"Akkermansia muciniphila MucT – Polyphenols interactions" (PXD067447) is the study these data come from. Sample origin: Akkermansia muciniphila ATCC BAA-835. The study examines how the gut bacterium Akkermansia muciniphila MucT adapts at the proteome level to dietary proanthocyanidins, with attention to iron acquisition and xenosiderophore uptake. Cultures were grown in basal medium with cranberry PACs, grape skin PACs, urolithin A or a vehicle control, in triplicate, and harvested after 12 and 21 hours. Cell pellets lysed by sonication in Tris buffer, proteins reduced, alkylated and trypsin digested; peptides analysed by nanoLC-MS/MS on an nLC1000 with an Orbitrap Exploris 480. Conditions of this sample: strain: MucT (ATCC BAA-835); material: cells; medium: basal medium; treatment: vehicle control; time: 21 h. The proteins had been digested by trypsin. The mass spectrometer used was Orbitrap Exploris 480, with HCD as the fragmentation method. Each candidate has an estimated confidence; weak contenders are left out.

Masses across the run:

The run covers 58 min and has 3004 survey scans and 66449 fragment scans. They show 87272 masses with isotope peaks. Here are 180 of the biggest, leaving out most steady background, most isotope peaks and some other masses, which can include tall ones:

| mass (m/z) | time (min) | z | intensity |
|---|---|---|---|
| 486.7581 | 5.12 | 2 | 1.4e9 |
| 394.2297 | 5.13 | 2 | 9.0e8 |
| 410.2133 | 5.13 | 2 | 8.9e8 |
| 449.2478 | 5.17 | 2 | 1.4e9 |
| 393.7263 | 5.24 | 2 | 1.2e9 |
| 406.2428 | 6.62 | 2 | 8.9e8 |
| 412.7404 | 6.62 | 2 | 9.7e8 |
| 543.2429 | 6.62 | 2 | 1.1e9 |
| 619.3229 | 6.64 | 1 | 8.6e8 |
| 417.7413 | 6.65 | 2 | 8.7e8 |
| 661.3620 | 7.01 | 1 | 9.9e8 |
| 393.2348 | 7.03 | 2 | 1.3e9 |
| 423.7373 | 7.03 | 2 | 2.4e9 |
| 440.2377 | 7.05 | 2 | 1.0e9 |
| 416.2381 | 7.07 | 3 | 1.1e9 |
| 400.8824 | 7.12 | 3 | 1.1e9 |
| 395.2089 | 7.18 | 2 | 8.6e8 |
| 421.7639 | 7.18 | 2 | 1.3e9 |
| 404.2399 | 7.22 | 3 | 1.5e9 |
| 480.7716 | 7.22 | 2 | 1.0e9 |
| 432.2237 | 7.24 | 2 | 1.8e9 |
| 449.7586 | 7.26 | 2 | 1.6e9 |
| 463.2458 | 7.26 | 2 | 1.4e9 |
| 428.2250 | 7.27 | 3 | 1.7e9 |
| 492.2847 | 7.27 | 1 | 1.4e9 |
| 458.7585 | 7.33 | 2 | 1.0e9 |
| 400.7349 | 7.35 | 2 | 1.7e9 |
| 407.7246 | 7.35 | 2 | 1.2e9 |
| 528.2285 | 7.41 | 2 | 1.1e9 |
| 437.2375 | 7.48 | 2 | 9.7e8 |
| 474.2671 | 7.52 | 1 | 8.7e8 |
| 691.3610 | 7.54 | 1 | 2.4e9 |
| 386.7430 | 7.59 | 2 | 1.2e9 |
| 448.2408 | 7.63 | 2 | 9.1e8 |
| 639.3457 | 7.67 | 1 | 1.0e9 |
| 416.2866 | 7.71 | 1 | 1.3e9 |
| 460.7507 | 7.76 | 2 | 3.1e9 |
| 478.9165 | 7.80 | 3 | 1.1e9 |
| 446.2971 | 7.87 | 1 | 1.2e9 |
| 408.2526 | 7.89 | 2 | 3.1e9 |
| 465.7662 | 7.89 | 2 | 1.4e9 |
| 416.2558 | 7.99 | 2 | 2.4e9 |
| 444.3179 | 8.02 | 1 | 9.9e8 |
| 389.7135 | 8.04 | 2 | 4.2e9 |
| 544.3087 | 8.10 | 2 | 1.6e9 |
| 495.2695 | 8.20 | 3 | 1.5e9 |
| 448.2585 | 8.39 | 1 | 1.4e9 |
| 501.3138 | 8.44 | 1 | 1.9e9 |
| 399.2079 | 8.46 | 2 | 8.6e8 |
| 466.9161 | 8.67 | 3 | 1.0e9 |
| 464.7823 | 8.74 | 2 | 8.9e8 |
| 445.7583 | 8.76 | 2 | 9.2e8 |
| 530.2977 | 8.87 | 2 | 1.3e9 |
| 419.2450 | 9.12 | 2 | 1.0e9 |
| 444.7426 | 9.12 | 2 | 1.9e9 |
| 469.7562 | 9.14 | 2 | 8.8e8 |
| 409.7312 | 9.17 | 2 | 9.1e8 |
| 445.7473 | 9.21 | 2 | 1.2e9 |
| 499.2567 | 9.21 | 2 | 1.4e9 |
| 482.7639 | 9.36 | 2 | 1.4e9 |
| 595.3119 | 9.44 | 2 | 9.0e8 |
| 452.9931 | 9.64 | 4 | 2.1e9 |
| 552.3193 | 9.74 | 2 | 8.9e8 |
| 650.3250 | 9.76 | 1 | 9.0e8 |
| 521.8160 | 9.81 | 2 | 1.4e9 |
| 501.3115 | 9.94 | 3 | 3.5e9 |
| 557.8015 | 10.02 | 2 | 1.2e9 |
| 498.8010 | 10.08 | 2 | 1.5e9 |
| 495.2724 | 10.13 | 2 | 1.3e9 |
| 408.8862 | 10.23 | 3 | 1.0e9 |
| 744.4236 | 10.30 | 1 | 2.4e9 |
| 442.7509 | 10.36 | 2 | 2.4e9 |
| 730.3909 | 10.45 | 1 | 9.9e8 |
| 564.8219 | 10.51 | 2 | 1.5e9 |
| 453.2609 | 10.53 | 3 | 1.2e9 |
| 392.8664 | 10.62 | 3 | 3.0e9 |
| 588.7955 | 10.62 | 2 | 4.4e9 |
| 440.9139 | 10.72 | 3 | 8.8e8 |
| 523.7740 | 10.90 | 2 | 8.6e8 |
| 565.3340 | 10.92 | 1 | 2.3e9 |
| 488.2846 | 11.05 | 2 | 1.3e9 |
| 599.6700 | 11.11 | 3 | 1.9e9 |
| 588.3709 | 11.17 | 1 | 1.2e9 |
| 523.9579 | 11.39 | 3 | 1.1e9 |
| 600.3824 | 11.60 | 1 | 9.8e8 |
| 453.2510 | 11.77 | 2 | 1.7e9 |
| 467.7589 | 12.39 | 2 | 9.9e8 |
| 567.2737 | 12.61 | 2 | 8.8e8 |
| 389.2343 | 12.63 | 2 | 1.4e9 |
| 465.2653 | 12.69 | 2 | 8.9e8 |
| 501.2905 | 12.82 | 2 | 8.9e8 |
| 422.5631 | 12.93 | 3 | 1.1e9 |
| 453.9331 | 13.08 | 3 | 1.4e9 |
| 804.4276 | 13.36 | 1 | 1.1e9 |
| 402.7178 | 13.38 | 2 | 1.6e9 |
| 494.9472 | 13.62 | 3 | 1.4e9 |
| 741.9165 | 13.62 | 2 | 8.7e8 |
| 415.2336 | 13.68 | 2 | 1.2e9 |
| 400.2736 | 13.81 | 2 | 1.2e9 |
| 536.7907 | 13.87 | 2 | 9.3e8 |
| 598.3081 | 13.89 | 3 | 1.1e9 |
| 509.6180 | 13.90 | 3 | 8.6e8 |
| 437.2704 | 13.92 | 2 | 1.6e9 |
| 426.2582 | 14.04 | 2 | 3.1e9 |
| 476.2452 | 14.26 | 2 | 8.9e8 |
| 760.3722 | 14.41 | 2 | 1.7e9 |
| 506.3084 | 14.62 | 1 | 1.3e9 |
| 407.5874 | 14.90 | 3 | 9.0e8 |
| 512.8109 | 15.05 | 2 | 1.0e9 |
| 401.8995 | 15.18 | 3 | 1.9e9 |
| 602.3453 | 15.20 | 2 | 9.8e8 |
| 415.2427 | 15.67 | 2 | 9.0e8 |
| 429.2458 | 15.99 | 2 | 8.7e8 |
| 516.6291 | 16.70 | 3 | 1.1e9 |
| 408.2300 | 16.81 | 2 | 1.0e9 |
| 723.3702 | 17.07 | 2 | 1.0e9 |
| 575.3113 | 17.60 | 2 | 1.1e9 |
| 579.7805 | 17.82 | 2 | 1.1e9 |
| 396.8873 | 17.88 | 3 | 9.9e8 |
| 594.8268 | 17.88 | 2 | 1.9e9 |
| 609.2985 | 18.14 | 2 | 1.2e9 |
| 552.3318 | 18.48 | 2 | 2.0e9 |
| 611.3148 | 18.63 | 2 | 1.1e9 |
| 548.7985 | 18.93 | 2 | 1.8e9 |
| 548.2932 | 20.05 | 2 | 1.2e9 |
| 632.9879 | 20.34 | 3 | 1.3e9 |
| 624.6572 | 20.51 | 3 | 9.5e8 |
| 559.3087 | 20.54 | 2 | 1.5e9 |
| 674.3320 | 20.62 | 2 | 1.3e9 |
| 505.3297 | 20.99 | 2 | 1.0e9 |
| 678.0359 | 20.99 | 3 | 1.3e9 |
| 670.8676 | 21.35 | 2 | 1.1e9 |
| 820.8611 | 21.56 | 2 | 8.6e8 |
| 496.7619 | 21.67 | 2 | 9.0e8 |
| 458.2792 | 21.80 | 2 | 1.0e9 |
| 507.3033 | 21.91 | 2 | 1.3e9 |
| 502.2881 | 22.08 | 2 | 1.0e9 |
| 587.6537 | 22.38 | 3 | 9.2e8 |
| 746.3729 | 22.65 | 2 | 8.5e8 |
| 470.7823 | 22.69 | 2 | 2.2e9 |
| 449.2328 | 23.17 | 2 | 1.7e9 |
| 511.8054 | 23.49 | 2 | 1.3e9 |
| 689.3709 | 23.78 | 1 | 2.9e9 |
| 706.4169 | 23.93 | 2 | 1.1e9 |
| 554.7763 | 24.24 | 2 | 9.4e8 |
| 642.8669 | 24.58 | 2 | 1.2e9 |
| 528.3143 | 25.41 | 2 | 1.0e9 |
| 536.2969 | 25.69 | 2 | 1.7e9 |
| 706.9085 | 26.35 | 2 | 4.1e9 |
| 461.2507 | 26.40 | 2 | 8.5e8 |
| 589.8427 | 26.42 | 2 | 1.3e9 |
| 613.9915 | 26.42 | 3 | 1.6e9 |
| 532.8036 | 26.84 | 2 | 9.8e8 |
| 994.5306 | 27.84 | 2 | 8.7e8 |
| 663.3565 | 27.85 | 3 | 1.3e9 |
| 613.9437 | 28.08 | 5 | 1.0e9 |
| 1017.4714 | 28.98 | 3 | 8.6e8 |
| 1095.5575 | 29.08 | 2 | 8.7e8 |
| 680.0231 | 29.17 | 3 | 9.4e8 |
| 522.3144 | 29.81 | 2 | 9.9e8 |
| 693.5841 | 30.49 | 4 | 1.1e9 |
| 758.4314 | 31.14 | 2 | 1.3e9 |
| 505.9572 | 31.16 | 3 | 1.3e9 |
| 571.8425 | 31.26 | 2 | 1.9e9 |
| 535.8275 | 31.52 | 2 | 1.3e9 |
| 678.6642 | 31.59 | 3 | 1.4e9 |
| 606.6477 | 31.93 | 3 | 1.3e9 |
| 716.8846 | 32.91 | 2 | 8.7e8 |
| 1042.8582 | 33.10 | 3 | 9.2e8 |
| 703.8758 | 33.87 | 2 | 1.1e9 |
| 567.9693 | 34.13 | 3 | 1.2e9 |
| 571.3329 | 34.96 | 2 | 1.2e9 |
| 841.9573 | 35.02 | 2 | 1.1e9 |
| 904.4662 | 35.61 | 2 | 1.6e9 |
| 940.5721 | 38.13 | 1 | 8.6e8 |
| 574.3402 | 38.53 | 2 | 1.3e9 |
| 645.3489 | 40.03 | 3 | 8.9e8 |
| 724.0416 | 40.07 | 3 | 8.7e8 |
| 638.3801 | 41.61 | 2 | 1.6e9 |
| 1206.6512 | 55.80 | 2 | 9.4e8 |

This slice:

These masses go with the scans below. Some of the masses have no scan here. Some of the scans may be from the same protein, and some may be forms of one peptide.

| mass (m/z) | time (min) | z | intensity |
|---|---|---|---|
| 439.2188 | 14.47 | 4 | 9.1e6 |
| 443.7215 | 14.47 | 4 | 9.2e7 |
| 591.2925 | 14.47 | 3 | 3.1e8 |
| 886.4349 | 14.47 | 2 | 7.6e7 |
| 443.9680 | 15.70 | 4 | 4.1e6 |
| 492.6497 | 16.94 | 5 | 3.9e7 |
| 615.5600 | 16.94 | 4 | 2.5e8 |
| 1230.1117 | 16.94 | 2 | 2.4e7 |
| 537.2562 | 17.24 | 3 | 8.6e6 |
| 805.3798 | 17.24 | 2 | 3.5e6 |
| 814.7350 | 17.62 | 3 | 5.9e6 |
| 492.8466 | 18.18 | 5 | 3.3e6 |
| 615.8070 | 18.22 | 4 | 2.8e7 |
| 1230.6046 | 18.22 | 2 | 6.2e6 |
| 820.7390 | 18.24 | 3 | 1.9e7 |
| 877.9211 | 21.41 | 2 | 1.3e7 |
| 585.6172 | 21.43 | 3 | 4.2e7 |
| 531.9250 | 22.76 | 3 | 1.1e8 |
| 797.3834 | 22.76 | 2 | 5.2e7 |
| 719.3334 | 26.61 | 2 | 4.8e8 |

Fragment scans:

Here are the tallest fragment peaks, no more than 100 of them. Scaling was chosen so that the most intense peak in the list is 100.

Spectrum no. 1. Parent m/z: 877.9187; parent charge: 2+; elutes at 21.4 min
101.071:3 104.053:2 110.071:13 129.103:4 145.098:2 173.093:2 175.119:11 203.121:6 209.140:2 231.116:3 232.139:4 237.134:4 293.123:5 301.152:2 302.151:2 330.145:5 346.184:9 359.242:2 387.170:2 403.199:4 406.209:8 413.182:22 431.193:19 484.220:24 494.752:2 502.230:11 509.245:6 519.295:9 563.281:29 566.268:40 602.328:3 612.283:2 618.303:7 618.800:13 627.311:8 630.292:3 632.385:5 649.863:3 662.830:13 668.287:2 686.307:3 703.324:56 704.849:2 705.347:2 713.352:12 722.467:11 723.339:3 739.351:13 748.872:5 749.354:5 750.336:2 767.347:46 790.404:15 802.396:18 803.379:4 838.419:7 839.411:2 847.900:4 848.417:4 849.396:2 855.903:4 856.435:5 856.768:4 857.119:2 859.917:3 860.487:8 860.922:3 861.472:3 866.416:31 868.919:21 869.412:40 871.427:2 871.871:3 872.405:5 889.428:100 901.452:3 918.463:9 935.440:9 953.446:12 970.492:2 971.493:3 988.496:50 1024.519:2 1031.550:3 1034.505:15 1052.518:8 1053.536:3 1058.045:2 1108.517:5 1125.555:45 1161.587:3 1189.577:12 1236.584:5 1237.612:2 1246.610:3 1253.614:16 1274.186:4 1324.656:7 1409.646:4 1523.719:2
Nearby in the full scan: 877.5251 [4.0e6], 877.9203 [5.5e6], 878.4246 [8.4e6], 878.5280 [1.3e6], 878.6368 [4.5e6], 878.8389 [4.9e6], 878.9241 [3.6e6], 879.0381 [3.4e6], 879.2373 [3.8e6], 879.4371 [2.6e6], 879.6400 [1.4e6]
Marked peaks: y1+ +R = 175.12, y2+ +G = 232.14, y3+ +N = 346.18, y4+ +Y = 509.25, y5+ +G = 566.27, y6+ +H = 703.32, y7+ +V = 802.40, y8+ +S = 889.43, y9+ +V = 988.50, y9++ = 494.75, y10+ +H = 1125.56, y10++ = 563.28, y11+ +Q = 1253.61, y11++ = 627.31, y12+ +A = 1324.66, y12++ = 662.83, y13++ +T = 713.35, y14++ +A = 748.87, b3+ +(pyro)-QFA = 330.15, b4+ +T = 431.19, b5+ +A = 502.23, b6+ +Q = 630.29, b7+ +H = 767.35, b8+ +V = 866.42, b9+ +S = 953.45, b10+ +V = 1052.52, b11+ +H = 1189.58, y6-NH3+ = 686.31, y8-NH3+ = 872.41, y9-H2O+ = 970.49, y11-NH3+ = 1236.58, y11-H2O++ = 618.30, y11-NH3++ = 618.80, b4-H2O+ = 413.18, b5-H2O+ = 484.22, b6-H2O+ = 612.28, b8-NH3+ = 849.40, b9-H2O+ = 935.44, b10-H2O+ = 1034.51, a2+ = 231.12, a3+ = 302.15, a4+ = 403.20, a7+ = 739.35, a8+ = 838.42, a10+ = 1024.52, a11+ = 1161.59, p-H2O++ = 868.92, p-NH3++ = 869.41, internal AT-CO = 145.10, internal AT = 173.09, internal HV-CO = 209.14, internal HV = 237.13, internal TAQ = 301.15, Imm-Q = 101.07, Imm-H = 110.07
ID: (pyro)-QFATAQHVSVHGYNGR (secure)
From: Uncharacterized protein (Amuc_1656, B2UM31)

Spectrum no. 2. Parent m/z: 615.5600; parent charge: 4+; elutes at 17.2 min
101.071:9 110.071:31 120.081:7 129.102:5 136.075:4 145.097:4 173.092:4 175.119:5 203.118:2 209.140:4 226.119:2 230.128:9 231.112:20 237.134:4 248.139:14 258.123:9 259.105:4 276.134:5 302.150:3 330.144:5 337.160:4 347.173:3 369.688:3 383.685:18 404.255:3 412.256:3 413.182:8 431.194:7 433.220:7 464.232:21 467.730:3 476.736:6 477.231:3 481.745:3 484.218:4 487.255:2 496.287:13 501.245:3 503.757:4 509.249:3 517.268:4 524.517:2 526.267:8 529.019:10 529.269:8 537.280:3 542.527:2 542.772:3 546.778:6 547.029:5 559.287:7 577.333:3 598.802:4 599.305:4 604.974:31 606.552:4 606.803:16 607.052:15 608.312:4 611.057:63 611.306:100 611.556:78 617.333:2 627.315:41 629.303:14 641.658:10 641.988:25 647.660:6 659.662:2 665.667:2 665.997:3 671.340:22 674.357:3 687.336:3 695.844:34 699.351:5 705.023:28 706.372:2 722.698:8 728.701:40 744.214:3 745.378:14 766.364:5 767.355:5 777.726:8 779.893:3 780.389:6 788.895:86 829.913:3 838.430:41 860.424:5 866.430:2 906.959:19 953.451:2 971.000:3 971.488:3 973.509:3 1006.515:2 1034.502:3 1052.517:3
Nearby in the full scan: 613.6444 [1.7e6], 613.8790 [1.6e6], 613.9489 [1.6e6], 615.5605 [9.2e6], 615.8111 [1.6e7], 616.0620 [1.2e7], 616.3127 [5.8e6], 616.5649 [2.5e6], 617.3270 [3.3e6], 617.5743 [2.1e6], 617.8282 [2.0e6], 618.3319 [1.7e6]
Marked peaks: y1+ +R = 175.12, y5+ = 577.33, y6+ +E = 706.37, y9++ +NGR = 517.27, y10++ +Y = 598.80, y11++ +G = 627.32, y12++ +H = 695.84, y12+++ = 464.23, y13++ +V = 745.38, y14++ +S = 788.90, y14+++ = 526.27, y15++ +V = 838.43, y15+++ = 559.29, y16++ +H = 906.96, y16+++ = 604.97, y17+++ +Q = 647.66, y18++ +A = 1006.52, y18+++ = 671.34, y19+++ +T = 705.02, y19++++ = 529.02, y20+++ +A = 728.70, y20++++ = 546.78, y21+++ +F = 777.73, b2+ +QF = 276.13, b3+ +A = 347.17, y12-NH3++ = 687.34, y14-H2O++ = 779.89, y14-NH3++ = 780.39, y15-NH3++ = 829.91, b2-H2O+ = 258.12, b2-NH3+ = 259.11, b3-NH3+ = 330.14, b4-NH3+ = 431.19, b5-H2O+ = 501.25, b6-H2O+ = 629.30, b7-H2O+ = 766.36, b7-NH3+ = 767.36, b7-H2O++ = 383.69, b8-H2O++ = 433.22, b9-NH3+ = 953.45, b9-H2O++ = 476.74, b9-NH3++ = 477.23, b10-NH3+ = 1052.52, a1+ = 101.07, a2+ = 248.14, p-H2O++++ = 611.06, p-NH3++++ = 611.31, internal AT-CO = 145.10, internal AT = 173.09, internal HV-CO = 209.14, internal HV = 237.13, internal AQH = 337.16, Imm-H = 110.07, Imm-F = 120.08, Imm-Y = 136.08, y19++++ 13C = 529.27, y20++++ 13C = 547.03, y10++ 13C = 599.31, p-NH3++++ 13C = 611.56
ID: QFATAQHVSVHGYNGRETLTSR (secure)
From: Uncharacterized protein (Amuc_1656, B2UM31)

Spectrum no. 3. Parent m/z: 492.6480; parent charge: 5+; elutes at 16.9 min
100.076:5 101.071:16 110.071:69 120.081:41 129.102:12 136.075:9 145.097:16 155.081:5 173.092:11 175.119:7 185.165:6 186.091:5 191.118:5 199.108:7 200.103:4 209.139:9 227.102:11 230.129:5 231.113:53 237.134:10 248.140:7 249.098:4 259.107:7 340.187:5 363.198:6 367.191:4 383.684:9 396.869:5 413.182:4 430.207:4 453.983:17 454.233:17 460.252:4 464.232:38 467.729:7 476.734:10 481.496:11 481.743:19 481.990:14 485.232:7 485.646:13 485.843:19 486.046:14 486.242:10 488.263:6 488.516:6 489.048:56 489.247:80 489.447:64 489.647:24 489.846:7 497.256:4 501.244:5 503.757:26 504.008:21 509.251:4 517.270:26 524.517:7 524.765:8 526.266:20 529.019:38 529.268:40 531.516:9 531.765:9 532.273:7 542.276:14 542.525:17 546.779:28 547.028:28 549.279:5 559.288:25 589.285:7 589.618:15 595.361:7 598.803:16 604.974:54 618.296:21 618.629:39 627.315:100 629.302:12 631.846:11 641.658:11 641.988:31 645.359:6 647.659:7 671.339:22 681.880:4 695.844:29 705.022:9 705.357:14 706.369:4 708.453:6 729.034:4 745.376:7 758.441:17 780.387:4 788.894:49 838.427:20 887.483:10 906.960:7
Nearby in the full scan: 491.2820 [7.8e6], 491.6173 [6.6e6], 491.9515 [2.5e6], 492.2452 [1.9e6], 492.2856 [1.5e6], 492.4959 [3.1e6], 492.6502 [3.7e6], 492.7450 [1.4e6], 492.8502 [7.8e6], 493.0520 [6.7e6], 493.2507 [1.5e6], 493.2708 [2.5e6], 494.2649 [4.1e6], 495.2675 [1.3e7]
Same neutral mass as scan 2, at another charge and at about the same time. The peaks in common include scan 2's y14+++, y15++, y15+++, y16++, y16+++, y17+++, y18+++ and y19+++.
Marked peaks: y1+ +R = 175.12, y3+ +TS = 363.20, y6+ +ETL = 706.37, y8++ +GR = 460.25, y9++ +N = 517.27, y10++ +Y = 598.80, y11++ +G = 627.32, y12++ +H = 695.84, y12+++ = 464.23, y13++ +V = 745.38, y13+++ = 497.26, y14++ +S = 788.89, y14+++ = 526.27, y15++ +V = 838.43, y15+++ = 559.29, y16++ +H = 906.96, y16+++ = 604.97, y17+++ +Q = 647.66, y18+++ +A = 671.34, y19+++ +T = 705.02, y4-NH3++ = 230.13, y14-NH3++ = 780.39, b2-NH3+ = 259.11, b4-H2O+ = 430.21, b5-H2O+ = 501.24, b6-H2O+ = 629.30, b7-H2O++ = 383.68, b9-H2O++ = 476.73, a1+ = 101.07, a2+ = 248.14, p-H2O^5 = 489.05, p-NH3^5 = 489.25, internal AT-CO = 145.10, internal AT-H2O = 155.08, internal AT = 173.09, internal AQ = 200.10, internal HV-CO = 209.14, internal HV = 237.13, Imm-H = 110.07, Imm-F = 120.08, Imm-Y = 136.08, p-NH3^5 13C = 489.45, p-NH3^5 13C2 = 489.65, p-NH3^5 13C3 = 489.85, y19+++ 13C = 705.36
ID: QFATAQHVSVHGYNGRETLTSR (secure)
From: Uncharacterized protein (Amuc_1656, B2UM31)

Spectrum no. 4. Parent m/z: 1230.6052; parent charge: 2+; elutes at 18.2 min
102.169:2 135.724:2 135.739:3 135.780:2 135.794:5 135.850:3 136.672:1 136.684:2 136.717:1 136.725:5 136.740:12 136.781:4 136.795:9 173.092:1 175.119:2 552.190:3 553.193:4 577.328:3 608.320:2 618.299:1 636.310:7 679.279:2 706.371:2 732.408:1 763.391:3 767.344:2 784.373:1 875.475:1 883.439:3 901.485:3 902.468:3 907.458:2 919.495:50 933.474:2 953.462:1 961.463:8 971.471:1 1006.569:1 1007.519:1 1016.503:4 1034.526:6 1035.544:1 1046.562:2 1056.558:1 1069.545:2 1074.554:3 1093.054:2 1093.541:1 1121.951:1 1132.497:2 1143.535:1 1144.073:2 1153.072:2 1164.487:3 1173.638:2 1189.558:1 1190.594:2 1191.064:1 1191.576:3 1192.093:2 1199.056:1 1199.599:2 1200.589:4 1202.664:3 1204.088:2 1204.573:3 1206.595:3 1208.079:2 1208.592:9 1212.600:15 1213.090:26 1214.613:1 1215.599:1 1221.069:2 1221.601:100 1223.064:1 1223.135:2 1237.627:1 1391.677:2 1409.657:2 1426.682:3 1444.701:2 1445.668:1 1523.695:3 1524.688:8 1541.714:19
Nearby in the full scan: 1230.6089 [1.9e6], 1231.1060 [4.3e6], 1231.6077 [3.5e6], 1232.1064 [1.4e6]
Against scan 2, the neutral mass is about 0.98 Da heavier. The peaks in common include scan 2's y1+, y5+ and y6+. Moved by the same mass, divided by the ion's charge: scan 2's y16++ to 907.46.
Marked peaks: y1+ +R = 175.12, y5+ = 577.33, y6+ +E = 706.37, y8+ +GR = 919.50, y9+ +N(deam) = 1034.53, y12+ +HGY = 1391.68, y16++ = 907.46, y17++ +Q = 971.47, y20++ +ATA = 1093.05, b7+ = 784.37, b8+ +V = 883.44, b10+ +SV = 1069.55, b11+ +H = 1206.60, b13+ +GY = 1426.68, b14+ +N(deam) = 1541.71, b21++ = 1143.54, y8-H2O+ = 901.49, y8-NH3+ = 902.47, y9-H2O+ = 1016.50, b7-NH3+ = 767.34, b9-NH3+ = 953.46, b11-NH3+ = 1189.56, b13-NH3+ = 1409.66, b14-H2O+ = 1523.70, b14-NH3+ = 1524.69, p-H2O++ = 1221.60, internal AT = 173.09
ID: QFATAQHVSVHGYN(deam)GRETLTSR (secure)
From: Uncharacterized protein (Amuc_1656, B2UM31)

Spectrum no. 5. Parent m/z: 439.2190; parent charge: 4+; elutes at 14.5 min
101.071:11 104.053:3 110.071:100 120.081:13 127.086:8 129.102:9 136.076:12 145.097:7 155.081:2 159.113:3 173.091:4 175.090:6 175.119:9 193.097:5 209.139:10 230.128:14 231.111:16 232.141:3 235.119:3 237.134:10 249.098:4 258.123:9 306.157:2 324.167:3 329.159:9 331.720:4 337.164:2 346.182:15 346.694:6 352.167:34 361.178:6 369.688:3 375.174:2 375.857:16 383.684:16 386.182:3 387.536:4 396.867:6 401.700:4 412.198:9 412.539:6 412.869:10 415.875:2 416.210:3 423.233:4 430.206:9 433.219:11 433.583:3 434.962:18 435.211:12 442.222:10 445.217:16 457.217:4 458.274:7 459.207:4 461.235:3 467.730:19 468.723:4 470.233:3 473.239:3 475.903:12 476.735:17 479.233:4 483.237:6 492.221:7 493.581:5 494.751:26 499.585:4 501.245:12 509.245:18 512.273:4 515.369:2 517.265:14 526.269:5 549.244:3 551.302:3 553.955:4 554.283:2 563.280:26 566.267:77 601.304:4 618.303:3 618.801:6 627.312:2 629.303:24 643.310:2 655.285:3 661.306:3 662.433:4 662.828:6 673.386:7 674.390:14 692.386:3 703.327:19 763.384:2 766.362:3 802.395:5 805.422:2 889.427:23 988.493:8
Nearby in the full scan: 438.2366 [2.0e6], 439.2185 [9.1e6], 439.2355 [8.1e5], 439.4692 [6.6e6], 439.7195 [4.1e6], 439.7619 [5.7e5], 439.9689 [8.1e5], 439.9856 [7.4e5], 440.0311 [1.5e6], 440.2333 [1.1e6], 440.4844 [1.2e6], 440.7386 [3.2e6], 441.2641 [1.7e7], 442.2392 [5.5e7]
Against scan 1, the neutral mass is about 0.98 Da lighter. Recurring here: that scan's y6+, y7+, y8+, y9+, y9++, y10++, y11++ and y12++. Shifted by that mass: scan 1's b4+ to 430.21, b5+ to 501.25, b6+ to 629.30, b7+ to 766.36.
Marked peaks: y1+ +R = 175.12, y2+ +G = 232.14, y3+ +N = 346.18, y4+ +Y = 509.25, y5+ +G = 566.27, y6+ +H = 703.33, y6++ = 352.17, y7+ +V = 802.40, y7++ = 401.70, y8+ +S = 889.43, y8++ = 445.22, y9+ +V = 988.49, y9++ = 494.75, y10++ +H = 563.28, y10+++ = 375.86, y11++ +Q = 627.31, y12++ +A = 662.83, y12+++ = 442.22, y14+++ +AT(-h2o) = 493.58, b4+ = 430.21, b5+ +A = 501.25, b6+ +Q = 629.30, b7+ +H = 766.36, b7++ = 383.68, b8++ +V = 433.22, b9++ +S = 476.74, b10++ +V = 526.27, b11+++ +H = 396.87, b12+++ +G = 415.88, b13+++ +Y = 470.23, y4-NH3+ = 492.22, y5-NH3+ = 549.24, y11-H2O++ = 618.30, y11-NH3++ = 618.80, b2-H2O+ = 258.12, b3-H2O+ = 329.16, b4-H2O+ = 412.20, b5-H2O+ = 483.24, b7-NH3++ = 375.17, b9-H2O++ = 467.73, b10-H2O++ = 517.27, a1+ = 101.07, p-NH3++++ = 434.96, internal AT(-h2o)-CO = 127.09, internal AT(-h2o) = 155.08, internal HV-CO = 209.14, internal HV = 237.13, internal HVS-H2O = 306.16, internal HVS = 324.17, internal AQH = 337.16, internal HVSV = 423.23, internal VHGY = 457.22, Imm-H = 110.07, Imm-F = 120.08, Imm-Y = 136.08, b12+++ 13C = 416.21, p-NH3++++ 13C = 435.21
ID: QFAT(-h2o)AQHVSVHGYNGR (favoured)
From: Uncharacterized protein (Amuc_1656, B2UM31), if the peptide is right

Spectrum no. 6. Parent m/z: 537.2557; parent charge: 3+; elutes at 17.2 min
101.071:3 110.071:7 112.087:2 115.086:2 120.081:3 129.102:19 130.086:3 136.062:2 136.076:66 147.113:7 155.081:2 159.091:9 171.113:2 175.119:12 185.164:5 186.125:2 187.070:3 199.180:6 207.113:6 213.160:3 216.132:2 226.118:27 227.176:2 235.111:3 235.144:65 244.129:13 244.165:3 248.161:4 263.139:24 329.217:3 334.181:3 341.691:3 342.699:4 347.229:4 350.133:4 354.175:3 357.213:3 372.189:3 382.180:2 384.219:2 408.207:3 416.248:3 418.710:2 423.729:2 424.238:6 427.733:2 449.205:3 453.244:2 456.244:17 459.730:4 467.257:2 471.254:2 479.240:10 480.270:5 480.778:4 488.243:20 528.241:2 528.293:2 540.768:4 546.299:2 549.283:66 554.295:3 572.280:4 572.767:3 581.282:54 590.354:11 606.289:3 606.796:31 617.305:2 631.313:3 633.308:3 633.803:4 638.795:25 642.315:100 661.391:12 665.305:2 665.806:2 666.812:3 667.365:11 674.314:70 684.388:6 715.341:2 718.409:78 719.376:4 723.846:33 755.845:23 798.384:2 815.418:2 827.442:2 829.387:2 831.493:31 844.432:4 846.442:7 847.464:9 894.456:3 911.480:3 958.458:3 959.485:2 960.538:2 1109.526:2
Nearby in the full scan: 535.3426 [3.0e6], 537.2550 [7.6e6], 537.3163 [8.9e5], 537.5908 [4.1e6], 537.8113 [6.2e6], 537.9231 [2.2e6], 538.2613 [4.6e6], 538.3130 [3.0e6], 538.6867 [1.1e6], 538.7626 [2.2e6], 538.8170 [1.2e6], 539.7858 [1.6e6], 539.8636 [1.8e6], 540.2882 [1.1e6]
Marked peaks: y1+ +R = 175.12, y6+ = 684.39, y6++ = 342.70, y8++ +SM(ox) = 459.73, y9++ +G = 488.24, y10++ +W = 581.28, y11++ +D = 638.80, y12++ +A = 674.31, y13++ +Y = 755.85, b2+ +VY = 263.14, b4+ +AD = 449.21, y6-NH3+ = 667.37, y8-CH4SO++ = 427.73, y9-CH4SO+ = 911.48, y9-NH3+ = 958.46, y9-CH4SO++ = 456.24, y9-H2O++ = 479.24, y10-CH4SO++ = 549.28, y10-H2O++ = 572.28, y10-NH3++ = 572.77, y11-CH4SO++ = 606.80, y12-CH4SO++ = 642.32, y12-H2O++ = 665.31, y12-NH3++ = 665.81, y13-CH4SO++ = 723.85, a2+ = 235.14, internal YAD = 350.13, internal PANA = 354.18, Imm-R-NH3 = 112.09, Imm-Y = 136.08, Imm-W = 159.09
ID: VYADWGSM(ox)PANARR (secure)
From: Uncharacterized protein (Amuc_1656, B2UM31)
Another precursor seems to contribute: GSVIGAGSVVTK [z=2] - y1+ = 147.11, b3+ = 244.13, y2+ = 248.16, y3+ = 347.23, b4+ = 357.21, y6+ = 590.35, y7+ = 661.39, y8+ = 718.41, y9+ = 831.49

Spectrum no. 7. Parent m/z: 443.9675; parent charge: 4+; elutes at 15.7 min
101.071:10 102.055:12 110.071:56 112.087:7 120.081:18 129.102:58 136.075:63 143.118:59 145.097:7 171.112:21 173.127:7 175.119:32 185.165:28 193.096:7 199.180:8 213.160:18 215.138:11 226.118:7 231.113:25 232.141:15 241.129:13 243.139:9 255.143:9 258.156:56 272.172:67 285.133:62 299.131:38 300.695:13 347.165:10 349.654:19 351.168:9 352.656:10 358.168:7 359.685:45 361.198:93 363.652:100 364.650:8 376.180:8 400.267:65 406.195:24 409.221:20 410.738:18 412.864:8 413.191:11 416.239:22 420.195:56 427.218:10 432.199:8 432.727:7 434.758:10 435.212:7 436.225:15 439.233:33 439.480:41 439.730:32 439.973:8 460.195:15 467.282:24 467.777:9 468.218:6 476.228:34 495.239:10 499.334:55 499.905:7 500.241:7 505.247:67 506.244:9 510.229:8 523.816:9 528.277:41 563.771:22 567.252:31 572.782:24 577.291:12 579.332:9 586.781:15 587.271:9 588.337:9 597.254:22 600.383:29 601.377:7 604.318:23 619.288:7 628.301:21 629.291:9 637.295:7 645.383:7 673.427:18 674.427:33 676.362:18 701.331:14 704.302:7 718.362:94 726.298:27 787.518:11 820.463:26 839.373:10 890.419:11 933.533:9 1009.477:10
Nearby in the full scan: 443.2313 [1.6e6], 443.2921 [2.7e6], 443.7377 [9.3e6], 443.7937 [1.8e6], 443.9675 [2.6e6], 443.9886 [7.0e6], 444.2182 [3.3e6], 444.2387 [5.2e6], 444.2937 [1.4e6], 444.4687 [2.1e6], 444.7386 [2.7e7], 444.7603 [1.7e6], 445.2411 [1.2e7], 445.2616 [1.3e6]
Relative to scan 4, the neutral mass is about 687.35 Da lighter. Shared peaks include that scan's y1+. Shifted by that mass, divided by the ion's charge: that scan's y8+ to 232.14 (y2+ here), y16++ to 563.77 (y10++ here).
Marked peaks: y1+ +R = 175.12, y2+ +G = 232.14, y4+ +YN(deam) = 510.23, y5+ +G = 567.25, y6+ +H = 704.30, y6++ = 352.66, y8+ +SV = 890.42, y9++ +V = 495.24, y10++ +H = 563.77, y10+++ = 376.18, y14+++ = 499.91, b3+ +QFA = 347.17, b13+++ = 476.23, y11-NH3++ = 619.29, b6-H2O+ = 629.29, a1+ = 101.07, Imm-H = 110.07, Imm-R-NH3 = 112.09, Imm-F = 120.08, Imm-Y = 136.08, y14+++ 13C = 500.24
ID: QFATAQHVSVHGYN(deam)GR (favoured)
From: Uncharacterized protein (Amuc_1656, B2UM31), if the peptide is right

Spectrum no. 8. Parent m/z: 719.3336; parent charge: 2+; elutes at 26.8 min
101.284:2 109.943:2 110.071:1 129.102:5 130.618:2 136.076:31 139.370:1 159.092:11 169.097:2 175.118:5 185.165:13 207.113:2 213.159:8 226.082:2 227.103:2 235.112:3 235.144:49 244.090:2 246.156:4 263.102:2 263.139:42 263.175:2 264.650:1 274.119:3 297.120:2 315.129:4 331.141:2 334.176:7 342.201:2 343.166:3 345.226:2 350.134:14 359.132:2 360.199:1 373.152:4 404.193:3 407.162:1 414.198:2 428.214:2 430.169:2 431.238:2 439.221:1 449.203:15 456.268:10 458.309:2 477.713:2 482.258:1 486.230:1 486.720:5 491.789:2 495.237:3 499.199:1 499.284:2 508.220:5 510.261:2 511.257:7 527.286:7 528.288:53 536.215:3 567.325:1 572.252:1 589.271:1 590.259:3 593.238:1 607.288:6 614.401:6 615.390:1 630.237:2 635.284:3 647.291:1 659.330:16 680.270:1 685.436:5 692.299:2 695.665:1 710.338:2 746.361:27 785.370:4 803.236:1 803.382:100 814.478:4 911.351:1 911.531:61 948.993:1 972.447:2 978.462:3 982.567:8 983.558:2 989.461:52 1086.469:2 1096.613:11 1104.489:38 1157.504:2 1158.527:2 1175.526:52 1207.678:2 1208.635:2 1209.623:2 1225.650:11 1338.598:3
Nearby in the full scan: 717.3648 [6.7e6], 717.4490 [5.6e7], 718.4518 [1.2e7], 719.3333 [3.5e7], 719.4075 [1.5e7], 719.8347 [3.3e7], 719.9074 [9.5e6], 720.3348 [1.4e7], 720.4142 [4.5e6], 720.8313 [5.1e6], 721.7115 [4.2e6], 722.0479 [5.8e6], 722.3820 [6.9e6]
Relative to scan 6, the neutral mass is about 172.09 Da lighter. The peaks in common include that scan's b2+, b4+ and y1+. Moved by the same mass, divided by the ion's charge: that scan's y10++ to 495.24 (y9++ here).
Marked peaks: y1+ +R = 175.12, y2+ +A = 246.16, y3+ +N = 360.20, y4+ +A = 431.24, y5+ +P = 528.29, y6+ +M = 659.33, y7+ +S = 746.36, y8+ +G = 803.38, y9+ +W = 989.46, y9++ = 495.24, y10+ +D = 1104.49, y11+ +A = 1175.53, y12+ +Y = 1338.60, b2+ +VY = 263.14, b3+ +A = 334.18, b4+ +D = 449.20, b5+ +W = 635.28, b6+ +G = 692.30, y5-NH3+ = 511.26, y8-H2O+ = 785.37, y9-H2O++ = 486.23, y9-NH3++ = 486.72, y10-H2O+ = 1086.47, a2+ = 235.14, a5+ = 607.29, internal PA = 169.10, internal WGS = 331.14, internal YAD = 350.13, internal DWG = 359.13, internal ADW = 373.15, internal ADWG = 430.17, internal YADW = 536.22, Imm-Y = 136.08, Imm-W = 159.09
ID: VYADWGSMPANAR (secure)
From: Uncharacterized protein (Amuc_1656, B2UM31)
Another precursor seems to contribute: LVENAPEAGVLAVR [z=2] - b2+ = 213.16, b3+ = 342.20, y3+ = 345.23, y4+ = 458.31, b5+ = 527.29, y6+ = 614.40, y7+ = 685.44, y8+ = 814.48, y9+ = 911.53, y10+ = 982.57, y11+ = 1096.61, y12+ = 1225.65

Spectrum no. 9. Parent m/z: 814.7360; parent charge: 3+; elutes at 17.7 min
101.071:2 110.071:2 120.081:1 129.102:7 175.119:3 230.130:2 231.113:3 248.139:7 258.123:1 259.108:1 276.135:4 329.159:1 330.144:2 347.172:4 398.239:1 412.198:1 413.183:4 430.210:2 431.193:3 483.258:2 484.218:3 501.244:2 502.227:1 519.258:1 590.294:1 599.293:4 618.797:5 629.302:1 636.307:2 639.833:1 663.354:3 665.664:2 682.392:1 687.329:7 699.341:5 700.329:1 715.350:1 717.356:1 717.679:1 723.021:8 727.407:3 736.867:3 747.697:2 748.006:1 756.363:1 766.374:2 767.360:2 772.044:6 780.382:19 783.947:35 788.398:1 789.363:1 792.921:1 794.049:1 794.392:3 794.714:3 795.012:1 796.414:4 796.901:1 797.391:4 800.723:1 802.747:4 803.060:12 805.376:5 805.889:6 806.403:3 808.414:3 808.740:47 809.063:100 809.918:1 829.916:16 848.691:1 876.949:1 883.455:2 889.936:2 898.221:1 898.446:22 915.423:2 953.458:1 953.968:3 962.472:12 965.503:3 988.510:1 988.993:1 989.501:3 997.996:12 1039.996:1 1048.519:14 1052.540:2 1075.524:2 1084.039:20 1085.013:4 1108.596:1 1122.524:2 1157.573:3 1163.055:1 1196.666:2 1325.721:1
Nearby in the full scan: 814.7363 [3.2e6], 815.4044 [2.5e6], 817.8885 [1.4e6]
Relative to scan 3, the neutral mass is about 17.02 Da lighter. Recurring here: that scan's y1+. Moved by the same mass, divided by the ion's charge: scan 3's y10++ to 590.29, y11++ to 618.80, y12++ to 687.33, y13++ to 736.87, y14++ to 780.38.
Marked peaks: y1+ +R = 175.12, y10++ = 590.29, y11++ +G = 618.80, y12++ +H = 687.33, y13++ +V = 736.87, y14++ +S = 780.38, y15++ +V = 829.92, y16++ +H = 898.45, y17++ +Q = 962.47, y18++ +A = 998.00, y19++ +T = 1048.52, y20++ +A = 1084.04, y21++ +F = 1157.57, b2+ +QF = 276.14, b3+ +A = 347.17, b5+ +TA = 519.26, y4-NH3++ = 230.13, y16-NH3++ = 889.94, y17-NH3++ = 953.97, y18-H2O++ = 988.99, y19-NH3++ = 1040.00, y20-NH3++ = 1075.52, b2-H2O+ = 258.12, b2-NH3+ = 259.11, b3-H2O+ = 329.16, b3-NH3+ = 330.14, b4-H2O+ = 430.21, b4-NH3+ = 431.19, b5-H2O+ = 501.24, b5-NH3+ = 502.23, b6-H2O+ = 629.30, b9-NH3+ = 953.46, a1+ = 101.07, a2+ = 248.14, p-H2O+++ = 808.74, p-NH3+++ = 809.06, Imm-H = 110.07, Imm-F = 120.08
ID: QFATAQHVSVHGYN(-nh3)GRETLTSR (favoured)
From: Uncharacterized protein (Amuc_1656, B2UM31), if the peptide is right

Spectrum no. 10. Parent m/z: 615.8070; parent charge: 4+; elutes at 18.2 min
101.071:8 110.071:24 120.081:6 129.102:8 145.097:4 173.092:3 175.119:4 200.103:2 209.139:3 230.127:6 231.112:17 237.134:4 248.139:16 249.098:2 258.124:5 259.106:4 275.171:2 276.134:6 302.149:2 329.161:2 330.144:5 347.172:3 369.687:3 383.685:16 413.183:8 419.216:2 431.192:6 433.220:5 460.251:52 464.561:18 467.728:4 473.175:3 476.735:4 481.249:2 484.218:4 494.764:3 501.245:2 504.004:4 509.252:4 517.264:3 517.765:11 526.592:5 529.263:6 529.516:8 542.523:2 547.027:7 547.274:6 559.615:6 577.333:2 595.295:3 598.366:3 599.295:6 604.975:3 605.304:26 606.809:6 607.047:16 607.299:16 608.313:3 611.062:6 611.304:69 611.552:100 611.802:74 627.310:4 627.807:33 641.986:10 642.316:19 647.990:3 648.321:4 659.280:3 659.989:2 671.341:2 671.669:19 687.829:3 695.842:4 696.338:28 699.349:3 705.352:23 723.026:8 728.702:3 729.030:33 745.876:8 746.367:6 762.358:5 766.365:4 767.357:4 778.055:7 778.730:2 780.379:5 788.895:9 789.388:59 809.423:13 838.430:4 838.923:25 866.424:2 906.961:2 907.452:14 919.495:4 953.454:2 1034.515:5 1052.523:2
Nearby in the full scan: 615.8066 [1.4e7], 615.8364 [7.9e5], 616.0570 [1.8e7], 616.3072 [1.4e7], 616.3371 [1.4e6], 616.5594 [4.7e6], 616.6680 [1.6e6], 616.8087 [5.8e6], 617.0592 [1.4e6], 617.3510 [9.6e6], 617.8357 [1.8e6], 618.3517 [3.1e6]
The same neutral mass as scan 4, at another charge and at about the same time. Recurring here: that scan's y1+, y5+, y8+, y9+ and y16++.
Marked peaks: y1+ +R = 175.12, y5+ = 577.33, y8+ +GRE = 919.50, y8++ = 460.25, y9+ +N(deam) = 1034.52, y9++ = 517.77, y10++ +Y = 599.30, y11++ +G = 627.81, y12++ +H = 696.34, y12+++ = 464.56, y13++ +V = 745.88, y14++ +S = 789.39, y14+++ = 526.59, y15++ +V = 838.92, y15+++ = 559.62, y16++ +H = 907.45, y16+++ = 605.30, y17+++ +Q = 647.99, y18+++ +A = 671.67, y19+++ +T = 705.35, y19++++ = 529.26, y20+++ +A = 729.03, y20++++ = 547.03, y21+++ +F = 778.06, b2+ +QF = 276.13, b3+ +A = 347.17, y9-NH3++ = 509.25, y12-NH3++ = 687.83, y14-H2O++ = 780.38, b2-H2O+ = 258.12, b2-NH3+ = 259.11, b3-H2O+ = 329.16, b3-NH3+ = 330.14, b4-NH3+ = 431.19, b5-H2O+ = 501.25, b7-H2O+ = 766.37, b7-H2O++ = 383.69, b8-NH3+ = 866.42, b8-H2O++ = 433.22, b9-NH3+ = 953.45, b9-H2O++ = 476.74, b10-NH3+ = 1052.52, b11-NH3++ = 595.30, b14-H2O++ = 762.36, a1+ = 101.07, a2+ = 248.14, p-H2O++++ = 611.30, p-NH3++++ = 611.55, internal AT-CO = 145.10, internal AT = 173.09, internal AQ = 200.10, internal HV-CO = 209.14, internal HV = 237.13, internal HGYN(deam) = 473.18, Imm-H = 110.07, Imm-F = 120.08, y19++++ 13C = 529.52, y20++++ 13C = 547.27, p-NH3++++ 13C = 611.80, y17+++ 13C = 648.32
ID: QFATAQHVSVHGYN(deam)GRETLTSR (secure)
From: Uncharacterized protein (Amuc_1656, B2UM31)

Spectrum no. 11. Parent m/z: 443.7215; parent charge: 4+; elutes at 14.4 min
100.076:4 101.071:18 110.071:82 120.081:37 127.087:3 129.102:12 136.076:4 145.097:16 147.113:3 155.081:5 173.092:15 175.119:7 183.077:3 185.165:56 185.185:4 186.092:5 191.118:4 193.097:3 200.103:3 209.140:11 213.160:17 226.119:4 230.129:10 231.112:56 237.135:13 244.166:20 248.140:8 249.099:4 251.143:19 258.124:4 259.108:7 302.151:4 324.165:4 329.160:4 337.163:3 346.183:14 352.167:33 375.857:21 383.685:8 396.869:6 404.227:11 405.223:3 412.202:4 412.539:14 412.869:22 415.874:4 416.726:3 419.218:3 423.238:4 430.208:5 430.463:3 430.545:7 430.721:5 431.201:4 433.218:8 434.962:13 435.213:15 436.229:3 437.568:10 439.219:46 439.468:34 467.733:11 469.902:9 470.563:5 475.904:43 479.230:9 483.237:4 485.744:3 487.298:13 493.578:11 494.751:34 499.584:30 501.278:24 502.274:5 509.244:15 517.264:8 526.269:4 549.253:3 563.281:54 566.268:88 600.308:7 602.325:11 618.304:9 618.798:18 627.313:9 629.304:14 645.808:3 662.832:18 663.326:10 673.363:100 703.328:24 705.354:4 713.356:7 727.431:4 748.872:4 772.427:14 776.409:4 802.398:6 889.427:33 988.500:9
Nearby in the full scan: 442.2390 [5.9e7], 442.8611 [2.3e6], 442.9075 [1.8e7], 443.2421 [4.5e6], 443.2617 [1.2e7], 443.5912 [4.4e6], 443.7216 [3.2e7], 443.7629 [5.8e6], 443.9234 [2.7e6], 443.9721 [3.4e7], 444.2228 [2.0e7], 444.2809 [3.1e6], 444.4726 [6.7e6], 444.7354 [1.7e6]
Compared with scan 1, the neutral mass is about 17.03 Da heavier. The peaks in common include that scan's y8+, y9+, y9++, y10++, y11++, y12++, y13++ and y14++.
Marked peaks: y1+ +R = 175.12, y3+ +NG = 346.18, y4+ +Y = 509.24, y5+ +G = 566.27, y6+ +H = 703.33, y6++ = 352.17, y7+ +V = 802.40, y8+ +S = 889.43, y9+ +V = 988.50, y9++ = 494.75, y10++ +H = 563.28, y10+++ = 375.86, y11++ +Q = 627.31, y12++ +A = 662.83, y13++ +T = 713.36, y13+++ = 475.90, y14++ +A = 748.87, y14+++ = 499.58, b9++ = 485.74, y11-H2O++ = 618.30, y11-NH3++ = 618.80, b2-H2O+ = 258.12, b2-NH3+ = 259.11, b3-H2O+ = 329.16, b4-H2O+ = 430.21, b6-H2O+ = 629.30, b7-H2O++ = 383.69, b8-H2O++ = 433.22, b10-H2O++ = 526.27, a1+ = 101.07, a2+ = 248.14, p-H2O++++ = 439.22, p-NH3++++ = 439.47, internal AT-CO = 145.10, internal AT-H2O = 155.08, internal AT = 173.09, internal AQ = 200.10, internal HV-CO = 209.14, internal HV = 237.14, internal HVS = 324.17, internal AQH = 337.16, internal HVSV = 423.24, internal AQHV = 436.23, Imm-H = 110.07, Imm-F = 120.08, Imm-Y = 136.08
ID: QFATAQHVSVHGYNGR (secure)
From: Uncharacterized protein (Amuc_1656, B2UM31)
Another precursor seems to contribute: LVADNVVR [z=2] - b2+ = 213.16, y4+ = 487.30, y5+ = 602.33, y6+ = 673.36, y7+ = 772.43

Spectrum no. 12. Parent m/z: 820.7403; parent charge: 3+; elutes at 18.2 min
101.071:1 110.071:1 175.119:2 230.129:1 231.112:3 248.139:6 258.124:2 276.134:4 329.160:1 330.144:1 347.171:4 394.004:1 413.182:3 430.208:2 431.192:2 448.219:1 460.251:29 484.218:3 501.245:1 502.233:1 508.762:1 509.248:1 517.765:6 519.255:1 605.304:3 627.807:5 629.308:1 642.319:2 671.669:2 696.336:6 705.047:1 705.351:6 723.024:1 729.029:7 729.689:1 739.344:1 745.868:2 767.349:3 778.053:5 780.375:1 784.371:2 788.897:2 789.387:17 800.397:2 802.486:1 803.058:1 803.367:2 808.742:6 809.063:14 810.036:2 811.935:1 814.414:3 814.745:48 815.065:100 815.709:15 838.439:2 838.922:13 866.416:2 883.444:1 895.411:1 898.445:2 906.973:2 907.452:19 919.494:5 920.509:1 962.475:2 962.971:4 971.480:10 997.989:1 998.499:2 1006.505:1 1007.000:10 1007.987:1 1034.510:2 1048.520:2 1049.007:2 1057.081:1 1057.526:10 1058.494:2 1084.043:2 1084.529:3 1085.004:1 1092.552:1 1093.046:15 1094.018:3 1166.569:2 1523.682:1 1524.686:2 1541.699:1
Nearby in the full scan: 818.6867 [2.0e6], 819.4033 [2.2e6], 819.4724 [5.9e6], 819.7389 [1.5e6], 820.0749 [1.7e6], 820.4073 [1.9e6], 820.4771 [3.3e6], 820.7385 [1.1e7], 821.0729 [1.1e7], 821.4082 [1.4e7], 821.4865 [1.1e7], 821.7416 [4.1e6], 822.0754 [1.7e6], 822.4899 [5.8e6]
Same neutral mass as scan 10, in a different charge state and at about the same time. The peaks in common include scan 10's y12++, y13++, y14++, y15++, y16++, y19+++, y20+++ and y21+++.
Marked peaks: y1+ +R = 175.12, y8+ = 919.49, y8++ = 460.25, y9++ +N(deam) = 517.77, y11++ +GY = 627.81, y12++ +H = 696.34, y13++ +V = 745.87, y14++ +S = 789.39, y15++ +V = 838.92, y16++ +H = 907.45, y17++ +Q = 971.48, y18++ +A = 1007.00, y19++ +T = 1057.53, y19+++ = 705.35, y20++ +A = 1093.05, y20+++ = 729.03, y21++ +F = 1166.57, y21+++ = 778.05, b2+ +QF = 276.13, b3+ +A = 347.17, b4+ +T = 448.22, b5+ +A = 519.26, b7+ +QH = 784.37, b8+ +V = 883.44, b14+ = 1541.70, y4-NH3++ = 230.13, y9-H2O++ = 508.76, y9-NH3++ = 509.25, y14-H2O++ = 780.38, y16-H2O++ = 898.45, y17-H2O++ = 962.48, y17-NH3++ = 962.97, y18-H2O++ = 997.99, y19-H2O++ = 1048.52, y19-NH3++ = 1049.01, y20-H2O++ = 1084.04, y20-NH3++ = 1084.53, b2-H2O+ = 258.12, b3-H2O+ = 329.16, b3-NH3+ = 330.14, b4-H2O+ = 430.21, b4-NH3+ = 431.19, b5-H2O+ = 501.25, b5-NH3+ = 502.23, b6-H2O+ = 629.31, b7-NH3+ = 767.35, b8-NH3+ = 866.42, b14-NH3+ = 1524.69, a1+ = 101.07, a2+ = 248.14, p-NH3+++ = 815.07, Imm-H = 110.07, y18-H2O++ 13C = 998.50
ID: QFATAQHVSVHGYN(deam)GRETLTSR (secure)
From: Uncharacterized protein (Amuc_1656, B2UM31)

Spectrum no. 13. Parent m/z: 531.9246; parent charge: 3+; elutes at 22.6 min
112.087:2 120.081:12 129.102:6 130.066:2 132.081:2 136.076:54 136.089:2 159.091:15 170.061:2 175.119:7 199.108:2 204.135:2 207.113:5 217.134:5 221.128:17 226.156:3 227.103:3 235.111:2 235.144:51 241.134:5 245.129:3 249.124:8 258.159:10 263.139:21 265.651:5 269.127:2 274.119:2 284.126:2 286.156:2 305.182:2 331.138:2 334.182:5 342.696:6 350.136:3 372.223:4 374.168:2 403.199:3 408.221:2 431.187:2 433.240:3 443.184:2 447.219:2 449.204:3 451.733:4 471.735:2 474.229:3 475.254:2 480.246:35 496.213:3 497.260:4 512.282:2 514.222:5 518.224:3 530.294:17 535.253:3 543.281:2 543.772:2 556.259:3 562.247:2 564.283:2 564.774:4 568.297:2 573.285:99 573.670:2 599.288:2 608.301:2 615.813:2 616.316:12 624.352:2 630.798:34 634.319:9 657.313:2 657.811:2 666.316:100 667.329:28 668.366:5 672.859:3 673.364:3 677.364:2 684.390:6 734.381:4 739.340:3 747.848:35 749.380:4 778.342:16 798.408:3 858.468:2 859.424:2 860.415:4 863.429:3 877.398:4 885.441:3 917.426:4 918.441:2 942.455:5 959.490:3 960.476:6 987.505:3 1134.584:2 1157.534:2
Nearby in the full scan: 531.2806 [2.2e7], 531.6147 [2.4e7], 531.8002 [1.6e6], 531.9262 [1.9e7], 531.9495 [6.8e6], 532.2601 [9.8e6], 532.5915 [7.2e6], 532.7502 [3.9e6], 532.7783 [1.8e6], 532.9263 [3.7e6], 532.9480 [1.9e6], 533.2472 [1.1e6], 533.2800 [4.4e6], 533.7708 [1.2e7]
Against scan 6, this peptide measures about 15.99 Da lighter. The peaks in common include that scan's b2+, b4+, y1+, y6+ and y6++. Moved by the same mass, divided by the ion's charge: scan 6's y8++ to 451.73, y9++ to 480.25, y10++ to 573.29, y11++ to 630.80, y12++ to 666.32.
Marked peaks: y1+ +R = 175.12, y6+ = 684.39, y6++ = 342.70, y7++ +M = 408.22, y8++ +S = 451.73, y9+ +G = 959.49, y9++ = 480.25, y10++ +W = 573.29, y11++ +D = 630.80, y12++ +A = 666.32, y13++ +Y = 747.85, b2+ +VY = 263.14, b4+ +AD = 449.20, y7-NH3+ = 798.41, y8-NH3+ = 885.44, y9-NH3+ = 942.46, y9-NH3++ = 471.74, y10-H2O++ = 564.28, y10-NH3++ = 564.77, y12-H2O++ = 657.31, y13-NH3++ = 739.34, b2-H2O+ = 245.13, a2+ = 235.14, internal WGS = 331.14, internal YAD = 350.14, Imm-R-NH3 = 112.09, Imm-Y = 136.08, Imm-W = 159.09, y12-H2O++ 13C = 657.81
ID: VYADWGSMPANARR (secure)
From: Uncharacterized protein (Amuc_1656, B2UM31)

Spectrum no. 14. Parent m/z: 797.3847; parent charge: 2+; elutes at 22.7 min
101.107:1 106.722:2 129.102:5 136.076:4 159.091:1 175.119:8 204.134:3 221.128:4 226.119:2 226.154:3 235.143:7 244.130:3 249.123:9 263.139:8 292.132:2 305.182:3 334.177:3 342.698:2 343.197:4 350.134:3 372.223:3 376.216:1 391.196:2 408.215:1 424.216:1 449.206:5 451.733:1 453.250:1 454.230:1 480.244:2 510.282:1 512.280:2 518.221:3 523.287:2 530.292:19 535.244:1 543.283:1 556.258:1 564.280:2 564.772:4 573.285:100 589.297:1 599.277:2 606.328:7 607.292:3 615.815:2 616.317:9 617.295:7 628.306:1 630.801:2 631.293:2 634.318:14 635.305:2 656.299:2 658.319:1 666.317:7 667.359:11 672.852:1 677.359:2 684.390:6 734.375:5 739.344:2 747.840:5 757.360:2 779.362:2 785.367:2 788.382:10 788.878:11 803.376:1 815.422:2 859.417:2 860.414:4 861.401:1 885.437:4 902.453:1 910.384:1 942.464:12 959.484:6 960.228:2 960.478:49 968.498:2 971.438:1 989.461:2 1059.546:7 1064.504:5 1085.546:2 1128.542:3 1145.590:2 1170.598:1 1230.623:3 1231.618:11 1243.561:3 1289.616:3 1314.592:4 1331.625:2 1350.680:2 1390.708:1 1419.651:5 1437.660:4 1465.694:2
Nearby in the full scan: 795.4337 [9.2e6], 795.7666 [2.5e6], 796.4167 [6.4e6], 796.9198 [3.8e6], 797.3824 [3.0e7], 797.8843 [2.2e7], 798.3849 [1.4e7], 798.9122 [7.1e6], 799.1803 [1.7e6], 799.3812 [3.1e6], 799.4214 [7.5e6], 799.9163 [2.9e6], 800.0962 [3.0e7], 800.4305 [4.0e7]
Same neutral mass as scan 13, at another charge and at about the same time. Shared peaks include scan 13's y7++, y8++, y9+, y9++, y10++, y11++, y12++ and y13++.
Marked peaks: y1+ +R = 175.12, y6+ = 684.39, y7+ +M = 815.42, y7++ = 408.22, y8+ +S = 902.45, y8++ = 451.73, y9+ +G = 959.48, y9++ = 480.24, y10++ +W = 573.29, y11++ +D = 630.80, y12+ +A = 1331.63, y12++ = 666.32, y13++ +Y = 747.84, b2+ +VY = 263.14, b3+ +A = 334.18, b4+ +D = 449.21, b8+ = 910.38, b13+ = 1419.65, y6-NH3+ = 667.36, y8-NH3+ = 885.44, y9-NH3+ = 942.46, y10-NH3+ = 1128.54, y10-H2O++ = 564.28, y10-NH3++ = 564.77, y11-NH3+ = 1243.56, y12-NH3+ = 1314.59, y13-NH3++ = 739.34, a2+ = 235.14, p-H2O++ = 788.38, p-NH3++ = 788.88, internal YAD = 350.13, internal PANAR = 510.28, Imm-Y = 136.08, Imm-W = 159.09
ID: VYADWGSMPANARR (secure)
From: Uncharacterized protein (Amuc_1656, B2UM31)

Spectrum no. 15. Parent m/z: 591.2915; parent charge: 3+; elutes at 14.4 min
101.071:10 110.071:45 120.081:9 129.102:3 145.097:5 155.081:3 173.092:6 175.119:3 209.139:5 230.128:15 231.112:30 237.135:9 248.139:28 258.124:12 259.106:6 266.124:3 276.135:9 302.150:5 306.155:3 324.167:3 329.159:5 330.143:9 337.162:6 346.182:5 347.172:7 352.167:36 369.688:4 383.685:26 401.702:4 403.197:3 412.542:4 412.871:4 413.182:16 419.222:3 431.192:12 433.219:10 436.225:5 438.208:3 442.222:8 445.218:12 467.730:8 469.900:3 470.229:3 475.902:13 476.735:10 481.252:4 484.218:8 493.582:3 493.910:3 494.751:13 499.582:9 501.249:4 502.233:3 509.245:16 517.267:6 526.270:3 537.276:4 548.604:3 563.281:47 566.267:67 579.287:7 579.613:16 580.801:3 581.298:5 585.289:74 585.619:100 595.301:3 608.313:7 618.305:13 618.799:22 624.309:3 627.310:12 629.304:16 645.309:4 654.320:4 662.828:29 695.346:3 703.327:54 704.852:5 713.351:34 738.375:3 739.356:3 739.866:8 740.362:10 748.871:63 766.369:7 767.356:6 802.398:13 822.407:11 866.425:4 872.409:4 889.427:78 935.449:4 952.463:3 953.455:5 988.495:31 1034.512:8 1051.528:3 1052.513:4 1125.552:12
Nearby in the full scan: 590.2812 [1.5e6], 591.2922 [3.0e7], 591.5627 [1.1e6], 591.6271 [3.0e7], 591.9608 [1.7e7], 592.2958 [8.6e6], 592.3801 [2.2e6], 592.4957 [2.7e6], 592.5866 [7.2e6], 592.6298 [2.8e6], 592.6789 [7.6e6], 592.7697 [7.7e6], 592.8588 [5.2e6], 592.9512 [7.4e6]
The same neutral mass as scan 11, in a different charge state and at about the same time. The peaks in common include that scan's y9++, y10++, y11++, y12++, y13++, y13+++, y14++ and y14+++.
Marked peaks: y1+ +R = 175.12, y3+ +NG = 346.18, y4+ +Y = 509.25, y5+ +G = 566.27, y6+ +H = 703.33, y6++ = 352.17, y7+ +V = 802.40, y7++ = 401.70, y8+ +S = 889.43, y8++ = 445.22, y9+ +V = 988.50, y9++ = 494.75, y10+ +H = 1125.55, y10++ = 563.28, y11++ +Q = 627.31, y12++ +A = 662.83, y13++ +T = 713.35, y13+++ = 475.90, y14++ +A = 748.87, y14+++ = 499.58, y15++ +F = 822.41, y15+++ = 548.60, b2+ +QF = 276.14, b3+ +A = 347.17, b8++ = 442.22, y8-NH3+ = 872.41, y11-H2O++ = 618.31, y11-NH3++ = 618.80, y12-NH3++ = 654.32, y14-H2O++ = 739.87, y14-NH3++ = 740.36, b2-H2O+ = 258.12, b2-NH3+ = 259.11, b3-H2O+ = 329.16, b3-NH3+ = 330.14, b4-NH3+ = 431.19, b5-H2O+ = 501.25, b5-NH3+ = 502.23, b6-H2O+ = 629.30, b7-H2O+ = 766.37, b7-H2O++ = 383.69, b8-H2O++ = 433.22, b9-H2O+ = 952.46, b9-NH3+ = 953.46, b9-H2O++ = 476.74, b10-H2O+ = 1051.53, b10-NH3+ = 1052.51, b10-H2O++ = 526.27, a1+ = 101.07, a2+ = 248.14, p-H2O+++ = 585.29, p-NH3+++ = 585.62, internal AT-CO = 145.10, internal AT-H2O = 155.08, internal AT = 173.09, internal HV-CO = 209.14, internal HV = 237.14, internal QH = 266.12, internal HVS-H2O = 306.16, internal HVS = 324.17, internal AQH = 337.16, internal TAQH = 438.21, Imm-H = 110.07, Imm-F = 120.08
ID: QFATAQHVSVHGYNGR (secure)
From: Uncharacterized protein (Amuc_1656, B2UM31)

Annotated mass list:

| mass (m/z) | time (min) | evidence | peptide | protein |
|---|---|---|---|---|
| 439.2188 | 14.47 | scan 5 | QFAT(-h2o)AQHVSVHGYNGR (uncertain) | Uncharacterized protein (B2UM31), if the peptide is right |
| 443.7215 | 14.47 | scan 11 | QFATAQHVSVHGYNGR | Uncharacterized protein (B2UM31) |
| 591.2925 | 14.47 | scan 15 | QFATAQHVSVHGYNGR | Uncharacterized protein (B2UM31) |
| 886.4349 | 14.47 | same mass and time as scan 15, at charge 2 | QFATAQHVSVHGYNGR | Uncharacterized protein (B2UM31) |
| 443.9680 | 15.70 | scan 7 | QFATAQHVSVHGYN(deam)GR (uncertain) | Uncharacterized protein (B2UM31), if the peptide is right |
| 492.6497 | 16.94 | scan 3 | QFATAQHVSVHGYNGRETLTSR | Uncharacterized protein (B2UM31) |
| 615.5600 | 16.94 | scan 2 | QFATAQHVSVHGYNGRETLTSR | Uncharacterized protein (B2UM31) |
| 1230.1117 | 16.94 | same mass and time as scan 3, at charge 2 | QFATAQHVSVHGYNGRETLTSR | Uncharacterized protein (B2UM31) |
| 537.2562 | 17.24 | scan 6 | VYADWGSM(ox)PANARR | Uncharacterized protein (B2UM31) |
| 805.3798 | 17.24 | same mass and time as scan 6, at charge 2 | VYADWGSM(ox)PANARR | Uncharacterized protein (B2UM31) |
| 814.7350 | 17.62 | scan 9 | QFATAQHVSVHGYN(-nh3)GRETLTSR (uncertain) | Uncharacterized protein (B2UM31), if the peptide is right |
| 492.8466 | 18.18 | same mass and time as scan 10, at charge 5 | QFATAQHVSVHGYN(deam)GRETLTSR | Uncharacterized protein (B2UM31) |
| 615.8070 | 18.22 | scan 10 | QFATAQHVSVHGYN(deam)GRETLTSR | Uncharacterized protein (B2UM31) |
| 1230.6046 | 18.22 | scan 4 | QFATAQHVSVHGYN(deam)GRETLTSR | Uncharacterized protein (B2UM31) |
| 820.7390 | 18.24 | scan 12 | QFATAQHVSVHGYN(deam)GRETLTSR | Uncharacterized protein (B2UM31) |
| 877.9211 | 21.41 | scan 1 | (pyro)-QFATAQHVSVHGYNGR | Uncharacterized protein (B2UM31) |
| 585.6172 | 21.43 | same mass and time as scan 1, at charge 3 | (pyro)-QFATAQHVSVHGYNGR | Uncharacterized protein (B2UM31) |
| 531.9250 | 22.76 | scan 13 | VYADWGSMPANARR | Uncharacterized protein (B2UM31) |
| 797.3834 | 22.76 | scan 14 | VYADWGSMPANARR | Uncharacterized protein (B2UM31) |
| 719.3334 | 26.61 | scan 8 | VYADWGSMPANAR | Uncharacterized protein (B2UM31) |

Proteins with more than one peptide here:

- Scans 1, 2, 3, 4, 6, 8, 10, 11, 12, 13, 14 and 15: 4 peptides of Uncharacterized protein (Amuc_1656, B2UM31). These scans cover residues 52-87 of its 263 residues. Scans 5, 7 and 9 may belong here too.